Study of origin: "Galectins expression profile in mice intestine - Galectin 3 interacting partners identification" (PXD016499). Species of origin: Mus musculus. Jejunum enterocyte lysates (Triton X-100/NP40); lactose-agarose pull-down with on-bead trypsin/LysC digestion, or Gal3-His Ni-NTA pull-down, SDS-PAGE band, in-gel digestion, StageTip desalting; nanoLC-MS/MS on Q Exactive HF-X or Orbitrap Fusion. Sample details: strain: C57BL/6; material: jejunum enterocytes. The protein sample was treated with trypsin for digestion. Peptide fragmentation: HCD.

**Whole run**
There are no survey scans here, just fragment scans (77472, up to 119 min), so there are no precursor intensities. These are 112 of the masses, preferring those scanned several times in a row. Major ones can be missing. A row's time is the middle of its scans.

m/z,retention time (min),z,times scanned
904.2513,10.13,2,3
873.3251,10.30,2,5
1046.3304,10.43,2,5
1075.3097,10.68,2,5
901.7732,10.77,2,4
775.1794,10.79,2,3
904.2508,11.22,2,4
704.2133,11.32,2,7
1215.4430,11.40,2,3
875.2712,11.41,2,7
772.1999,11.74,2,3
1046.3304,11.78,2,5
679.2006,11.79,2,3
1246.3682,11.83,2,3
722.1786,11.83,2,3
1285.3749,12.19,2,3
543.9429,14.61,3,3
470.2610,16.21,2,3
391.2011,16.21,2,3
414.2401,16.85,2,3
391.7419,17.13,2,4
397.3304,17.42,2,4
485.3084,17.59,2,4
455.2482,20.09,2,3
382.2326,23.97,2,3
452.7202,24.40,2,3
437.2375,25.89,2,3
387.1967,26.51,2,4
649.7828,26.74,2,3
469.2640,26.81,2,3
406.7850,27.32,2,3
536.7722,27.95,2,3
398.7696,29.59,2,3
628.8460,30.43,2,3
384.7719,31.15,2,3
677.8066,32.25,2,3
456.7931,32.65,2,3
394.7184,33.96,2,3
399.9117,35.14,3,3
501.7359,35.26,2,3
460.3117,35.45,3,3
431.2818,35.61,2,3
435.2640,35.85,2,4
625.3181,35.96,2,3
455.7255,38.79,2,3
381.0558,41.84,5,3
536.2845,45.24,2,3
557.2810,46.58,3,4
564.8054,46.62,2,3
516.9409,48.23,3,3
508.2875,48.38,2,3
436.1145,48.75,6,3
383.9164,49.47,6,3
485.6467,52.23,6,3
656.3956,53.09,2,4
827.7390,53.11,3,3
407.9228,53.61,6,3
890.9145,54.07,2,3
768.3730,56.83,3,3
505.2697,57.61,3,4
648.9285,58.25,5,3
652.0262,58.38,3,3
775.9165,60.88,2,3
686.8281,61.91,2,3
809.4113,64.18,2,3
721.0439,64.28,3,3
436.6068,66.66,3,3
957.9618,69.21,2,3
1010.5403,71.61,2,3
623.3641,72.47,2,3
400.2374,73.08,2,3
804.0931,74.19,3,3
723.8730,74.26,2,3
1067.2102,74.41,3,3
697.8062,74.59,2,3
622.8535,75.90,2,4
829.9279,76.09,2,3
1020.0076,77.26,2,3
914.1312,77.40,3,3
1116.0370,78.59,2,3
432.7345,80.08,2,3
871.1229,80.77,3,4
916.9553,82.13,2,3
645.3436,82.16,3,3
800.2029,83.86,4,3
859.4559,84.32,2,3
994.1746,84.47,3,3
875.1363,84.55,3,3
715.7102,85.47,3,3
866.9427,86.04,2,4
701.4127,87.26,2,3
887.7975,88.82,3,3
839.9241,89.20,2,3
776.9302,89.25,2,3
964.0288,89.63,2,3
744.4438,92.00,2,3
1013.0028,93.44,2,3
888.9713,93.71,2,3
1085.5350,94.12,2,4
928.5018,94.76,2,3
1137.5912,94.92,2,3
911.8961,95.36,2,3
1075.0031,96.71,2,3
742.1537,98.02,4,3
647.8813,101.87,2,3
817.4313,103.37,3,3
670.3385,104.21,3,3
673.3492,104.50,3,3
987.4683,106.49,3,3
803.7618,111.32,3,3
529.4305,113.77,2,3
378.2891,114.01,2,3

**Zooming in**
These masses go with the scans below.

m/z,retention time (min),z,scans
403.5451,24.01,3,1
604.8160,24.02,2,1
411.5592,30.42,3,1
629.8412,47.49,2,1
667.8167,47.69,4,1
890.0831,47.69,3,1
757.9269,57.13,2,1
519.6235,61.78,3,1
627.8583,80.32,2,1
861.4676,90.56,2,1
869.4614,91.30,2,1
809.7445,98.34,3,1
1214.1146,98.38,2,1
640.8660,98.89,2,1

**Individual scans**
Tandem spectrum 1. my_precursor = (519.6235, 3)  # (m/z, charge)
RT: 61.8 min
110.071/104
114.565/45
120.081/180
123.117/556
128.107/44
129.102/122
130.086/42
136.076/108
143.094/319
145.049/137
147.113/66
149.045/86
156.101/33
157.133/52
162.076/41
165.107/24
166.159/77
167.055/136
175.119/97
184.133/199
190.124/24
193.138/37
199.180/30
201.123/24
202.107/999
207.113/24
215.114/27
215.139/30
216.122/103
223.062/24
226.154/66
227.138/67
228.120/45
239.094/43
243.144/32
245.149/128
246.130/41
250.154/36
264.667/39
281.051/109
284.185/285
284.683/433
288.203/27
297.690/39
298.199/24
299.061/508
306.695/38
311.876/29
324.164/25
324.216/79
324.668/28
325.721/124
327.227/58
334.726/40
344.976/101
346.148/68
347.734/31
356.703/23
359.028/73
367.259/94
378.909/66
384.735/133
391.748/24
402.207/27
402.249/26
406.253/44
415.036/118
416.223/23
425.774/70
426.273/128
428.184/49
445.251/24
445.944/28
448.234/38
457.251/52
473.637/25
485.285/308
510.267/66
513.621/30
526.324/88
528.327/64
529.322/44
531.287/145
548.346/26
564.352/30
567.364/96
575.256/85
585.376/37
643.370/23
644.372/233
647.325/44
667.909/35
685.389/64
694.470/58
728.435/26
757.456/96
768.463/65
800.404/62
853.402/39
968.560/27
Call: not identified

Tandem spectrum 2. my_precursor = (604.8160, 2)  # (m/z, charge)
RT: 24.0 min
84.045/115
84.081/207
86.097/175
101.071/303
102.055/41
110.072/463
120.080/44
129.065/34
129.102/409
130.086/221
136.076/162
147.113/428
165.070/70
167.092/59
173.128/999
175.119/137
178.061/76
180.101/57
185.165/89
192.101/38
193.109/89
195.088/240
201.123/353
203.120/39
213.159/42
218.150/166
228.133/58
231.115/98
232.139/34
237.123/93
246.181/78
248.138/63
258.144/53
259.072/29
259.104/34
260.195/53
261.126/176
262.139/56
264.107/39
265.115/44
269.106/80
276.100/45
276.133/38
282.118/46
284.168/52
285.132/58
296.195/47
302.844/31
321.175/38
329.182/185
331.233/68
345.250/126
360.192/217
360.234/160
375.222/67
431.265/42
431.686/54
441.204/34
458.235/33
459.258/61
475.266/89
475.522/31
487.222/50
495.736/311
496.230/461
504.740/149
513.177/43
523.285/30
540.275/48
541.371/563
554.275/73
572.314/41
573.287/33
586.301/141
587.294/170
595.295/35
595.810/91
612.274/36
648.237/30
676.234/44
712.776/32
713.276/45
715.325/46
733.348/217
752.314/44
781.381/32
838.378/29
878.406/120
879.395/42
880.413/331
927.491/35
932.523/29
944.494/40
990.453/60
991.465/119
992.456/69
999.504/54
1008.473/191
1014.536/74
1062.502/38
Call: GHSSALLQMHK
Posterior probability: 0.75
Marked peaks: 84.045: imm(Q-NH3); 84.081: imm(K-NH3); 86.097: imm(L/I); 101.071: imm(Q); 110.072: imm(H); 129.102: y1-H2O; 130.086: y1-NH3; 147.113: y1; 167.092: a2; 195.088: b2; 264.107: b3-H2O; 282.118: b3; 284.168: y2; 595.810: precursor-H2O^2+; 927.491: y8; 1014.536: y9; 1062.502: b10

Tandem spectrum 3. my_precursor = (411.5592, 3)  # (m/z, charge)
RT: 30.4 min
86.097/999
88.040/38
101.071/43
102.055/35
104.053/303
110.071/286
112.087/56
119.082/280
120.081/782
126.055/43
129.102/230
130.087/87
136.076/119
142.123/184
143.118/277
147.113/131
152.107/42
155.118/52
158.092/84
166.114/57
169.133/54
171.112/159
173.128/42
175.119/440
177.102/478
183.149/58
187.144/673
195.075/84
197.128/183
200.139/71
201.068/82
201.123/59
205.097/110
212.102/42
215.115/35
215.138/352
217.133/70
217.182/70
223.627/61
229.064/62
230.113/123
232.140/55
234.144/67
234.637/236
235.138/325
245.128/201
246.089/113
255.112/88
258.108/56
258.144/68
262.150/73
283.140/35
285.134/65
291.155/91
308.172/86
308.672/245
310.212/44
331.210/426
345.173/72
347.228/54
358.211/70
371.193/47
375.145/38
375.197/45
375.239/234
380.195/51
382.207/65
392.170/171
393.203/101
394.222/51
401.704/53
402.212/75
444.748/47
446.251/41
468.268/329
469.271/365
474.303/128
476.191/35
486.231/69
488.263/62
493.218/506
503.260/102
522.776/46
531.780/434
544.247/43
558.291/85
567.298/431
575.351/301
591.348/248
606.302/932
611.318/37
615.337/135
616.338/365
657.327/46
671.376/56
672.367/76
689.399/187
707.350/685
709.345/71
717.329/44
Call: VASSTLLDDRR
Posterior probability: 0.99
Marked peaks: 86.097: imm(L/I); 88.040: imm(D); 112.087: imm(R-NH3); 143.118: a2; 158.092: y1-NH3; 166.114: y2^2+; 171.112: b2; 175.119: y1; 215.115: y3-NH3^2+; 223.627: y3^2+; 258.144: b3; 345.173: b4; 394.222: y6^2+; 444.748: y7^2+; 446.251: y3; 488.263: y8^2+; 522.776: y9-H2O^2+; 531.780: y9^2+; 544.247: y4-NH3; 558.291: y10-H2O^2+; 567.298: y10^2+; 657.327: y5-NH3

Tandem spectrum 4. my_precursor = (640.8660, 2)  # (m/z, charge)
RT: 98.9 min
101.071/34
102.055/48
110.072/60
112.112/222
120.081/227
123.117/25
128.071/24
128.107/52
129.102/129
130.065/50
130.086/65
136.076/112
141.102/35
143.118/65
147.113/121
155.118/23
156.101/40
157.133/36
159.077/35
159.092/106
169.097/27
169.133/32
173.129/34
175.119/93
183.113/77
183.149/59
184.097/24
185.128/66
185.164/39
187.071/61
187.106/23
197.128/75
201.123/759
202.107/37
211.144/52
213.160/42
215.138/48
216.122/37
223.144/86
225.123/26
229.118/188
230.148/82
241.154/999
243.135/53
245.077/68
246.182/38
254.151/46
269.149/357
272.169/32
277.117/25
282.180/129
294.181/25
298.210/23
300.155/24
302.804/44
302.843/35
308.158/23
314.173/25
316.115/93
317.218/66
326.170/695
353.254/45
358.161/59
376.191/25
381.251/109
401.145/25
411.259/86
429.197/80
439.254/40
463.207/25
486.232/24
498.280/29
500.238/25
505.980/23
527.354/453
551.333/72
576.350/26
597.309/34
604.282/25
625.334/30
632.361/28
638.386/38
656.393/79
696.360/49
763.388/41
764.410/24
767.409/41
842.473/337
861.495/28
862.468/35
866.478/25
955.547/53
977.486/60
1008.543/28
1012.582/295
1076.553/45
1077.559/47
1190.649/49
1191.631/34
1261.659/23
Call: [+26.0157]-ELGIWEPLAVK
Posterior probability: 0.85
Marked peaks: 102.055: imm(E); 128.071: a1; 129.102: y1-H2O; 130.086: y1-NH3; 147.113: y1; 157.133: internal LA-CO; 159.092: imm(W); 183.149: internal PL-CO; 185.128: internal LA; 211.144: internal PL; 241.154: a2; 246.182: y2; 269.149: b2; 282.180: internal PLA; 308.158: b3-H2O; 317.218: y3; 326.170: b3; 381.251: internal PLAV; 411.259: a4; 439.254: b4; 486.232: internal GIWE; 498.280: y9-NH3^2+; 527.354: y5; 625.334: b5; 638.386: y6-H2O; 656.393: y6; 842.473: y7; 1012.582: y9

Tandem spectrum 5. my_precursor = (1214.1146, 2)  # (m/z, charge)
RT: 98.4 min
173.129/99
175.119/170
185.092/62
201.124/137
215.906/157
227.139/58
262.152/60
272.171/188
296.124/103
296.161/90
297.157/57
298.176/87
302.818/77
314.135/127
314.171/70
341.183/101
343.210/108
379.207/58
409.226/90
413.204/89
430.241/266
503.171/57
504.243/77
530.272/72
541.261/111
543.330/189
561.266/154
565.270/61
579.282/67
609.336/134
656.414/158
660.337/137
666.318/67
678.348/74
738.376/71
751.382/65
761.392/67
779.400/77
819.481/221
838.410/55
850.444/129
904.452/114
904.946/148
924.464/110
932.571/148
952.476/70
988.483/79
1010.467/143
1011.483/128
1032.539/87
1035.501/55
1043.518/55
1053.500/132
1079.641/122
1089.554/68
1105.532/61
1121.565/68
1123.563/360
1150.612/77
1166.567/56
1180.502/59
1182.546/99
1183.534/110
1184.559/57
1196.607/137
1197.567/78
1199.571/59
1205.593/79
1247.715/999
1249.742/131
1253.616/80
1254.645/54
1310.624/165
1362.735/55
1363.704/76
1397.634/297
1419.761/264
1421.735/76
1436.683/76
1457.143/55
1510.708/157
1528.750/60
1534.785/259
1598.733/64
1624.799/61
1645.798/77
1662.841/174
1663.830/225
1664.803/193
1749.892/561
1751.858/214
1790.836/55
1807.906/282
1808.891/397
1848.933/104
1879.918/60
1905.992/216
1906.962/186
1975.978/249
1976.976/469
Call: SLASYGVSQDGDPAFLYLLSAPR
Posterior probability: 0.99
Marked peaks: 173.129: a2; 175.119: y1; 201.124: b2; 272.171: y2; 341.183: b4-H2O; 343.210: y3; 430.241: y4; 504.243: b5-H2O; 543.330: y5; 561.266: b6-H2O; 579.282: b6; 656.414: y6; 660.337: b7-H2O; 678.348: b7; 819.481: y7; 932.571: y8; 1079.641: y9; 1105.532: y21-NH3^2+; 1180.502: b12; 1205.593: precursor-NH3^2+; 1247.715: y11; 1362.735: y12; 1419.761: y13; 1534.785: y14; 1645.798: y15-NH3; 1662.841: y15; 1663.830: y15 M+1; 1749.892: y16; 1848.933: y17; 1905.992: y18
Probable co-eluting peptide: GHALGETLAC[+57.0215]LPSEVQPAPSLLSQEEWESLFSR [z=3] - 262.152: y2; 379.207: b4; 609.336: y5; 666.318: b7; 738.376: y6; 850.444: b9; 924.464: y7; 1053.500: y8; 1123.563: b11; 1182.546: y9; 1397.634: y11; 1436.683: b14; 1975.978: y17

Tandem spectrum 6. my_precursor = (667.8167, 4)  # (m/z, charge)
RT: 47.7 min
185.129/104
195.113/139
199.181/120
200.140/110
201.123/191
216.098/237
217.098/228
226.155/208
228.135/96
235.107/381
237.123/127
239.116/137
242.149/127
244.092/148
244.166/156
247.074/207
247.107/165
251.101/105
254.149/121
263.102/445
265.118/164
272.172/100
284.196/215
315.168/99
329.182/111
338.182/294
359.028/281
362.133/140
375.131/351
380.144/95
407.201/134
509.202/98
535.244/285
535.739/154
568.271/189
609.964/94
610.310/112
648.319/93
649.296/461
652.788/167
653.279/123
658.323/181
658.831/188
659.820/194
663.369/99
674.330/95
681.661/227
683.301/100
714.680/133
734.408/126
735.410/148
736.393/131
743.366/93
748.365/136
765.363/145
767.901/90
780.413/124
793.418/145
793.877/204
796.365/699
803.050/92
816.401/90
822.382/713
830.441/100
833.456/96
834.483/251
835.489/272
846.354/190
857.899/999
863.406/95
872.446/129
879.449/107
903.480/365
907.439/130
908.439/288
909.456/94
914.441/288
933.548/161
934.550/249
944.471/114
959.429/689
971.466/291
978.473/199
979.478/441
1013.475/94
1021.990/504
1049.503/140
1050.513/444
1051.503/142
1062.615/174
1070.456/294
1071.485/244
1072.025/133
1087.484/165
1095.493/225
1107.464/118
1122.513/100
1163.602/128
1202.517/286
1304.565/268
Call: FDYTVTNLAGGPKPHSHYDTEYR
Posterior probability: 0.99
Marked peaks: 235.107: a2; 242.149: internal LAG; 263.102: b2; 315.168: internal VTN; 329.182: internal TNL; 338.182: y2; 362.133: internal DYT-H2O; 380.144: internal DYT; 509.202: b4-H2O; 568.271: y4; 609.964: y16^3+; 652.788: y10^2+; 674.330: b13-NH3^2+; 681.661: y18^3+; 683.301: y5; 714.680: y19^3+; 748.365: y20^3+; 765.363: y12^2+; 793.877: y13^2+; 822.382: y14^2+; 846.354: y6; 857.899: y15^2+; 914.441: y16^2+; 971.466: y17^2+; 1013.475: y18-NH3^2+; 1021.990: y18^2+; 1070.456: y8; 1122.513: b11-NH3; 1304.565: y10

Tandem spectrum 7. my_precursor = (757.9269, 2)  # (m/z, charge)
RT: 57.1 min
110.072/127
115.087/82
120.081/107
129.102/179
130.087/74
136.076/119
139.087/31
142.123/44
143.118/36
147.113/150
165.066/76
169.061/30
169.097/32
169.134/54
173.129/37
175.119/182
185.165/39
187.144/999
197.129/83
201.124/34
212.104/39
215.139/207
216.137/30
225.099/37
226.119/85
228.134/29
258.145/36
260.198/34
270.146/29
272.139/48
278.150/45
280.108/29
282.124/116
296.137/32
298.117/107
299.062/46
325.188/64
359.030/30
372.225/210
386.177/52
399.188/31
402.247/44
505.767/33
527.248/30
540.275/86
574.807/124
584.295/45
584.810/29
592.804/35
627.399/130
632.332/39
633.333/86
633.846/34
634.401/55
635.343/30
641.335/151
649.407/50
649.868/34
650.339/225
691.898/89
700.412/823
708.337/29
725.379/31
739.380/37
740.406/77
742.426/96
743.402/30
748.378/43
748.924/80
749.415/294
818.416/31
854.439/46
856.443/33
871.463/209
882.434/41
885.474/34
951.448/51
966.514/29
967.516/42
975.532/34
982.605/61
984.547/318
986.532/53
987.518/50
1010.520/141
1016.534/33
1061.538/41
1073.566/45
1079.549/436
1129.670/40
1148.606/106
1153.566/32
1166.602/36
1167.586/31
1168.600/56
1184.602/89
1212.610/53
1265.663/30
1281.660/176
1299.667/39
Call: DNRFPKILENLR
Posterior probability: 0.99
Marked peaks: 120.081: imm(F); 175.119: y1; 386.177: b3; 402.247: y3; 691.898: y11-NH3^2+; 700.412: y11^2+; 748.924: precursor-H2O^2+; 749.415: precursor-NH3^2+; 982.605: y8; 1129.670: y9

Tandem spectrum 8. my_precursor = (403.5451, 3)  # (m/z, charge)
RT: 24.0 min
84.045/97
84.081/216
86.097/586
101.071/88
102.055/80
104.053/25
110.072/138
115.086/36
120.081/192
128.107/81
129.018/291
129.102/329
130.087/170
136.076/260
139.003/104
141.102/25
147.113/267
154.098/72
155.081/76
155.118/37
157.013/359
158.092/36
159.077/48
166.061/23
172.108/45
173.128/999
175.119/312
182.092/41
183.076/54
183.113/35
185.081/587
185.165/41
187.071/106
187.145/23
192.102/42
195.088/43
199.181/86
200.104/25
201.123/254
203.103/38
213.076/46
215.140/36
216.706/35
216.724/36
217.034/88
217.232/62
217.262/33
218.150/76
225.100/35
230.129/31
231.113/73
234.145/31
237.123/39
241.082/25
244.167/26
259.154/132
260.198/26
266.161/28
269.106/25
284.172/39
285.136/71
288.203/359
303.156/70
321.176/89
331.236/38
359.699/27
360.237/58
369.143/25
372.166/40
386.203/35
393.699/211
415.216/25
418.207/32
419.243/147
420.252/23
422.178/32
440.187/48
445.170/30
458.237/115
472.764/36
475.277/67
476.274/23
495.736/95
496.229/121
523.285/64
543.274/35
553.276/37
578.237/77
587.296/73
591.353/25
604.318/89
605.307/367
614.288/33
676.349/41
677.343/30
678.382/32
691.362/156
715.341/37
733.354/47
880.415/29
Call: GHSSALLQMHK
Posterior probability: 0.99
Marked peaks: 84.045: imm(Q-NH3); 84.081: imm(K-NH3); 86.097: imm(L/I); 101.071: imm(Q); 104.053: imm(M); 110.072: imm(H); 129.102: y1-H2O; 130.087: y1-NH3; 147.113: y1; 185.081: b4^2+; 195.088: b2; 266.161: y2-H2O; 284.172: y2; 415.216: y3; 422.178: b5-H2O; 440.187: b5; 543.274: y4; 553.276: b6

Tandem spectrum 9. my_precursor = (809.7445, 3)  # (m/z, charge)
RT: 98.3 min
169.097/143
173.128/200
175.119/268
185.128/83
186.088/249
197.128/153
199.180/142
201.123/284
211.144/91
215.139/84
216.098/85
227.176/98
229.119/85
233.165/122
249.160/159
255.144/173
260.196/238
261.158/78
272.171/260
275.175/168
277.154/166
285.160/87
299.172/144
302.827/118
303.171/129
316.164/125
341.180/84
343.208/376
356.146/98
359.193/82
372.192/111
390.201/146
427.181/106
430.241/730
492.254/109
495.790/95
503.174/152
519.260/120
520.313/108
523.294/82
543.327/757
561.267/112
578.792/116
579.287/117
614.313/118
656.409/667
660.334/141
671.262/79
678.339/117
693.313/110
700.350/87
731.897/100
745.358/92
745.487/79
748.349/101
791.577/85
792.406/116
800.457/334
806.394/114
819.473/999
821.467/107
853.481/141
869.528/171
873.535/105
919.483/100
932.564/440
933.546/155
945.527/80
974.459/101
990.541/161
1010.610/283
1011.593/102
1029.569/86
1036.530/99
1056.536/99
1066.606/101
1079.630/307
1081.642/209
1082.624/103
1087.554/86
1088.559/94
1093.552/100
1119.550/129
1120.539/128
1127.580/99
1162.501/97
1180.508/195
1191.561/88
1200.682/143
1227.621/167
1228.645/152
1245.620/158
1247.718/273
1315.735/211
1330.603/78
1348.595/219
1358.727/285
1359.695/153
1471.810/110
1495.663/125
Same neutral mass as scan 5, in a different charge state and at about the same time. Shared peaks include that scan's y3, y4, y5, y6, y7, y8, y9 and y11.
Call: SLASYGVSQDGDPAFLYLLSAPR
Posterior probability: 0.99
Marked peaks: 169.097: internal PA; 173.128: a2; 175.119: y1; 185.128: internal LA; 199.180: internal LL-CO; 201.123: b2; 216.098: internal SQ; 227.176: internal LL; 233.165: internal FL-CO; 249.160: internal LY-CO; 255.144: y2-NH3; 261.158: internal FL; 272.171: y2; 277.154: internal LY; 316.164: internal PAF; 341.180: b4-H2O; 343.208: y3; 359.193: b4; 430.241: y4; 543.327: y5; 561.267: b6-H2O; 579.287: b6; 656.409: y6; 660.334: b7-H2O; 678.339: b7; 819.473: y7; 932.564: y8; 1079.630: y9; 1162.501: b12-H2O; 1180.508: b12; 1247.718: y11; 1330.603: b14-H2O; 1348.595: b14; 1495.663: b15

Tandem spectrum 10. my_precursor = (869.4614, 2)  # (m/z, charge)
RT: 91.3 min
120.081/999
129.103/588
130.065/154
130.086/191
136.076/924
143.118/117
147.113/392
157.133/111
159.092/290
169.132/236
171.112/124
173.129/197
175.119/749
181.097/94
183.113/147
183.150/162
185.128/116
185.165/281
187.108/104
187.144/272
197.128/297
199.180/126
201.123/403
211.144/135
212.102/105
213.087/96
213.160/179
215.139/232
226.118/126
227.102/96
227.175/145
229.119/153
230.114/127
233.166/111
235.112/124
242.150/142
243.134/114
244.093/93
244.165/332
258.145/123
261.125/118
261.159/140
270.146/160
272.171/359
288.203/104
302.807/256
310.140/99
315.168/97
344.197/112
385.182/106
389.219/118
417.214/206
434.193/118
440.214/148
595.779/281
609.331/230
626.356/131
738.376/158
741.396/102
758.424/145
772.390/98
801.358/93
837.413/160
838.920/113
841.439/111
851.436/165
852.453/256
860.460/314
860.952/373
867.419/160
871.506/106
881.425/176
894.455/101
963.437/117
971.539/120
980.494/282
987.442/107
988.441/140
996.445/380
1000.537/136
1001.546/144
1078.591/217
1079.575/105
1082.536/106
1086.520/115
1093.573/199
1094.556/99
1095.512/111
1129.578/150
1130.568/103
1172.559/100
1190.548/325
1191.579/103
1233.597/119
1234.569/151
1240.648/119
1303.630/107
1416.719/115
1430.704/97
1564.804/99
Call: [+42.0106]-RGELFLLEESSIFR
Posterior probability: 0.70
Marked peaks: 120.081: imm(F); 175.119: y1; 385.182: b3; 609.331: y5; 738.376: y6; 741.396: b6-NH3; 758.424: b6; 860.460: precursor-H2O^2+; 860.952: precursor-NH3^2+; 867.419: y7; 871.506: b7; 980.494: y8; 1000.537: b8; 1001.546: b8 M+1; 1093.573: y9; 1129.578: b9; 1240.648: y10; 1303.630: b11; 1416.719: b12

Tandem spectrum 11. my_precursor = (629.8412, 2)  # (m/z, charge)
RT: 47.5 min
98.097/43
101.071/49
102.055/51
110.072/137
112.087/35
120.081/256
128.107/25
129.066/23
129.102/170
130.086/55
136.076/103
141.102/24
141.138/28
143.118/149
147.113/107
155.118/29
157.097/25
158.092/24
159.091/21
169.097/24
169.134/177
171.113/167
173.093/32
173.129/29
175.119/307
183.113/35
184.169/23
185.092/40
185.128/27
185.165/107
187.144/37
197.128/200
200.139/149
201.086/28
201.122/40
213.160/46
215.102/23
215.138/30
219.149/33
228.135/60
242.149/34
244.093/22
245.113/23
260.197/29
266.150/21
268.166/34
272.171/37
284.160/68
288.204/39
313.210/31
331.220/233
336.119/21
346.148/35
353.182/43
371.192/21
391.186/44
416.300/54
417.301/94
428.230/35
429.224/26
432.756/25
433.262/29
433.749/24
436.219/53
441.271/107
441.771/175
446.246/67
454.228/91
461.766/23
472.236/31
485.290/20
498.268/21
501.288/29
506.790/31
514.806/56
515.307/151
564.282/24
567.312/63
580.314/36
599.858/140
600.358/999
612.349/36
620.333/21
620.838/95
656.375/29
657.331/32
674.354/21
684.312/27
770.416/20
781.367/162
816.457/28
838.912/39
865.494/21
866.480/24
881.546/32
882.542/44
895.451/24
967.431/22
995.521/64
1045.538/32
Compared with scan 3, the neutral mass is about 26.01 Da heavier. The peaks in common include scan 3's y1 and y3. Shifted by that mass: scan 3's b2 to 197.128, b3 to 284.160, b4 to 371.192.
Call: [+26.0157]-VASSTLLDDRR
Posterior probability: 0.85
Marked peaks: 98.097: a1; 112.087: imm(R-NH3); 158.092: y1-NH3; 169.134: a2; 175.119: y1; 197.128: b2; 266.150: b3-H2O; 284.160: b3; 313.210: y2-H2O; 331.220: y2; 353.182: b4-H2O; 371.192: b4; 429.224: y3-NH3; 446.246: y3; 454.228: b5-H2O; 472.236: b5; 567.312: b6-H2O; 620.838: precursor-H2O^2+; 657.331: y5-NH3; 674.354: y5; 770.416: y6-NH3

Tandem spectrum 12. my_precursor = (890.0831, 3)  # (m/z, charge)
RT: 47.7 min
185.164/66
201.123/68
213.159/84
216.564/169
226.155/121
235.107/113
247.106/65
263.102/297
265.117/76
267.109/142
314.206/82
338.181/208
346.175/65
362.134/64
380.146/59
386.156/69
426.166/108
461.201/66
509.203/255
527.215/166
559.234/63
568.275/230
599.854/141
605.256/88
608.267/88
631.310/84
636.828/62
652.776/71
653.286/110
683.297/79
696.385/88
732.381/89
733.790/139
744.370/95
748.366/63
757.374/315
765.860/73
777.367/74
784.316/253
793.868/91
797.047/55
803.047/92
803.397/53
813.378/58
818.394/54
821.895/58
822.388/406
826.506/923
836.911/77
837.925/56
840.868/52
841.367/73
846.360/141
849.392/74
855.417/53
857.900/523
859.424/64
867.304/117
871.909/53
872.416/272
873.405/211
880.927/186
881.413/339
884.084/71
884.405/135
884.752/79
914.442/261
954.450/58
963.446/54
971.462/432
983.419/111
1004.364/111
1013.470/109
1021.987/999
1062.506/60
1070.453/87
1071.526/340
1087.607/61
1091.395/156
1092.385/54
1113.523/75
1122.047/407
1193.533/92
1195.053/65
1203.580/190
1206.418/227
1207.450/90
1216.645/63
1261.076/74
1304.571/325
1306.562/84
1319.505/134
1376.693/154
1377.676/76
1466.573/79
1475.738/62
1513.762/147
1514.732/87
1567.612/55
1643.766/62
Same neutral mass as scan 6, at another charge and at about the same time. Recurring here: that scan's y10^2+, y13^2+, y14^2+, y15^2+, y16^2+, y17^2+, y18^2+ and y20^3+.
Call: FDYTVTNLAGGPKPHSHYDTEYR
Posterior probability: 0.99
Marked peaks: 201.123: internal TV; 226.155: internal PK; 235.107: a2; 247.106: internal YT-H2O; 263.102: b2; 265.117: internal YT; 338.181: y2; 362.134: internal DYT-H2O; 380.146: internal DYT; 426.166: b3; 509.203: b4-H2O; 527.215: b4; 568.275: y4; 608.267: b5-H2O; 652.776: y10^2+; 683.297: y5; 748.366: y20^3+; 793.868: y13^2+; 813.378: y14-H2O^2+; 822.388: y14^2+; 841.367: b7; 846.360: y6; 849.392: y15-NH3^2+; 857.900: y15^2+; 884.084: precursor-H2O^3+; 884.405: precursor-NH3^3+; 914.442: y16^2+; 954.450: b8; 971.462: y17^2+; 983.419: y7; 1013.470: y18-NH3^2+; 1021.987: y18^2+; 1062.506: y19-H2O^2+; 1070.453: y8; 1071.526: y19^2+; 1113.523: y20-NH3^2+; 1122.047: y20^2+; 1195.053: y21-NH3^2+; 1203.580: y21^2+; 1261.076: y22^2+; 1304.571: y10; 1643.766: y14

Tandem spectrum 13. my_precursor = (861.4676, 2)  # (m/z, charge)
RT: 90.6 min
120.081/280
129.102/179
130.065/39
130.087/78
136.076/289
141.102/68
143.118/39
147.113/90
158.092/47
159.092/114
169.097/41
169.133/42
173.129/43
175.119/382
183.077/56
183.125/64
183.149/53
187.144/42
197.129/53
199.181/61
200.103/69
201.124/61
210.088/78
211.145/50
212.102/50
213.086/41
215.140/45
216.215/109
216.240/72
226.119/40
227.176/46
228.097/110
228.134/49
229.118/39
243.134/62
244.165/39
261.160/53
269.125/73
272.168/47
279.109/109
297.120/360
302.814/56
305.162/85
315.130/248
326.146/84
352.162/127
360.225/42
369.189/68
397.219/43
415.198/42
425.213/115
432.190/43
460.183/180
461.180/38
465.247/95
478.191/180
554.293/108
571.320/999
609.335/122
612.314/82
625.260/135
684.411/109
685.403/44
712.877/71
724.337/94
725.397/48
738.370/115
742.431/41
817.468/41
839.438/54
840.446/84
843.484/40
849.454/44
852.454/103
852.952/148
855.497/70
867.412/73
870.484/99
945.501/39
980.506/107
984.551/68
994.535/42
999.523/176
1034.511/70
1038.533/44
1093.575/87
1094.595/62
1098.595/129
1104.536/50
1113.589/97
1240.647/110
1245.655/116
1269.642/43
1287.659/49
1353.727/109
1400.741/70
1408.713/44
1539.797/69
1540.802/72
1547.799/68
Call: [+26.0157]-RGELFLLEESSIFR
Posterior probability: 0.85
Marked peaks: 120.081: imm(F); 158.092: y1-NH3; 175.119: y1; 183.125: b1; 305.162: y2-NH3; 352.162: b3-NH3; 369.189: b3; 425.213: y7-H2O^2+; 465.247: b4-NH3; 609.335: y5; 612.314: b5-NH3; 725.397: b6-NH3; 738.370: y6; 742.431: b6; 852.454: precursor-H2O^2+; 852.952: precursor-NH3^2+; 855.497: b7; 867.412: y7; 980.506: y8; 984.551: b8; 1093.575: y9; 1113.589: b9; 1240.647: y10; 1269.642: b11-H2O; 1287.659: b11; 1353.727: y11; 1400.741: b12; 1539.797: y13; 1540.802: y13 M+1; 1547.799: b13

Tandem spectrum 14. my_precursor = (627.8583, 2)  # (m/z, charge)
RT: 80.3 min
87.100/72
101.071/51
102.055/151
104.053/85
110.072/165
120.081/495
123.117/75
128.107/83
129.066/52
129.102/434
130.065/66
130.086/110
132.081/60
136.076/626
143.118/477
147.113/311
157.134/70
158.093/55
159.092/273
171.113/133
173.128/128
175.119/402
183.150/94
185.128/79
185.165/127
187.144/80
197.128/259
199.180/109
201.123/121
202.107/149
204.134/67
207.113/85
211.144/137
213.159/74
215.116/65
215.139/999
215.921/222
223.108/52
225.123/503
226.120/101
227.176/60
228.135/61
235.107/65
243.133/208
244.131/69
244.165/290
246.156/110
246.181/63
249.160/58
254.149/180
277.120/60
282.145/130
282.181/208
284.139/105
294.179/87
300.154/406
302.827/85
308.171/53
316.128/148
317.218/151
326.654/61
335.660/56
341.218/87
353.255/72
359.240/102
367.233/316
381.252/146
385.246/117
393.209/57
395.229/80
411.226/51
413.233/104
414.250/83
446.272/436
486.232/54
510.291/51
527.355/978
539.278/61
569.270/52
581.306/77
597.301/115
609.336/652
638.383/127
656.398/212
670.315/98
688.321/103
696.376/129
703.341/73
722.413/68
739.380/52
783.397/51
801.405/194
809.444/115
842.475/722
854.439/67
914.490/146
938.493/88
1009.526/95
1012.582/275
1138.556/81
Compared with scan 4, the neutral mass is about 26.02 Da lighter. The peaks in common include that scan's y1, y2, y3, y5, y6, y7 and y9. Moved by the same mass: that scan's b2 to 243.133, b3 to 300.154.
Call: ELGIWEPLAVK
Posterior probability: 0.99
Marked peaks: 102.055: a1; 129.102: y1-H2O; 130.086: y1-NH3; 147.113: y1; 159.092: imm(W); 215.139: a2; 225.123: b2-H2O; 243.133: b2; 246.181: y2; 282.145: b3-H2O; 282.181: internal PLA; 300.154: b3; 317.218: y3; 381.252: internal PLAV; 395.229: b4-H2O; 411.226: internal EPLA; 486.232: internal GIWE; 527.355: y5; 581.306: b5-H2O; 638.383: y6-H2O; 656.398: y6; 842.475: y7; 938.493: b8; 1009.526: b9; 1012.582: y9

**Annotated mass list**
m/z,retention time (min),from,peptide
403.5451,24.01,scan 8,GHSSALLQMHK
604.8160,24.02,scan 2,GHSSALLQMHK (uncertain)
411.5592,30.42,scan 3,VASSTLLDDRR
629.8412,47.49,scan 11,[+26.0157]-VASSTLLDDRR
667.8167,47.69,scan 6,FDYTVTNLAGGPKPHSHYDTEYR
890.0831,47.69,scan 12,FDYTVTNLAGGPKPHSHYDTEYR
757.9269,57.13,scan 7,DNRFPKILENLR
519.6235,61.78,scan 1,no label
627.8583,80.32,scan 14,ELGIWEPLAVK
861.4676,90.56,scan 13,[+26.0157]-RGELFLLEESSIFR
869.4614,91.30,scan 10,[+42.0106]-RGELFLLEESSIFR (uncertain)
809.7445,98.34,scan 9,SLASYGVSQDGDPAFLYLLSAPR
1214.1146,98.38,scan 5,SLASYGVSQDGDPAFLYLLSAPR
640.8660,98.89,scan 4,[+26.0157]-ELGIWEPLAVK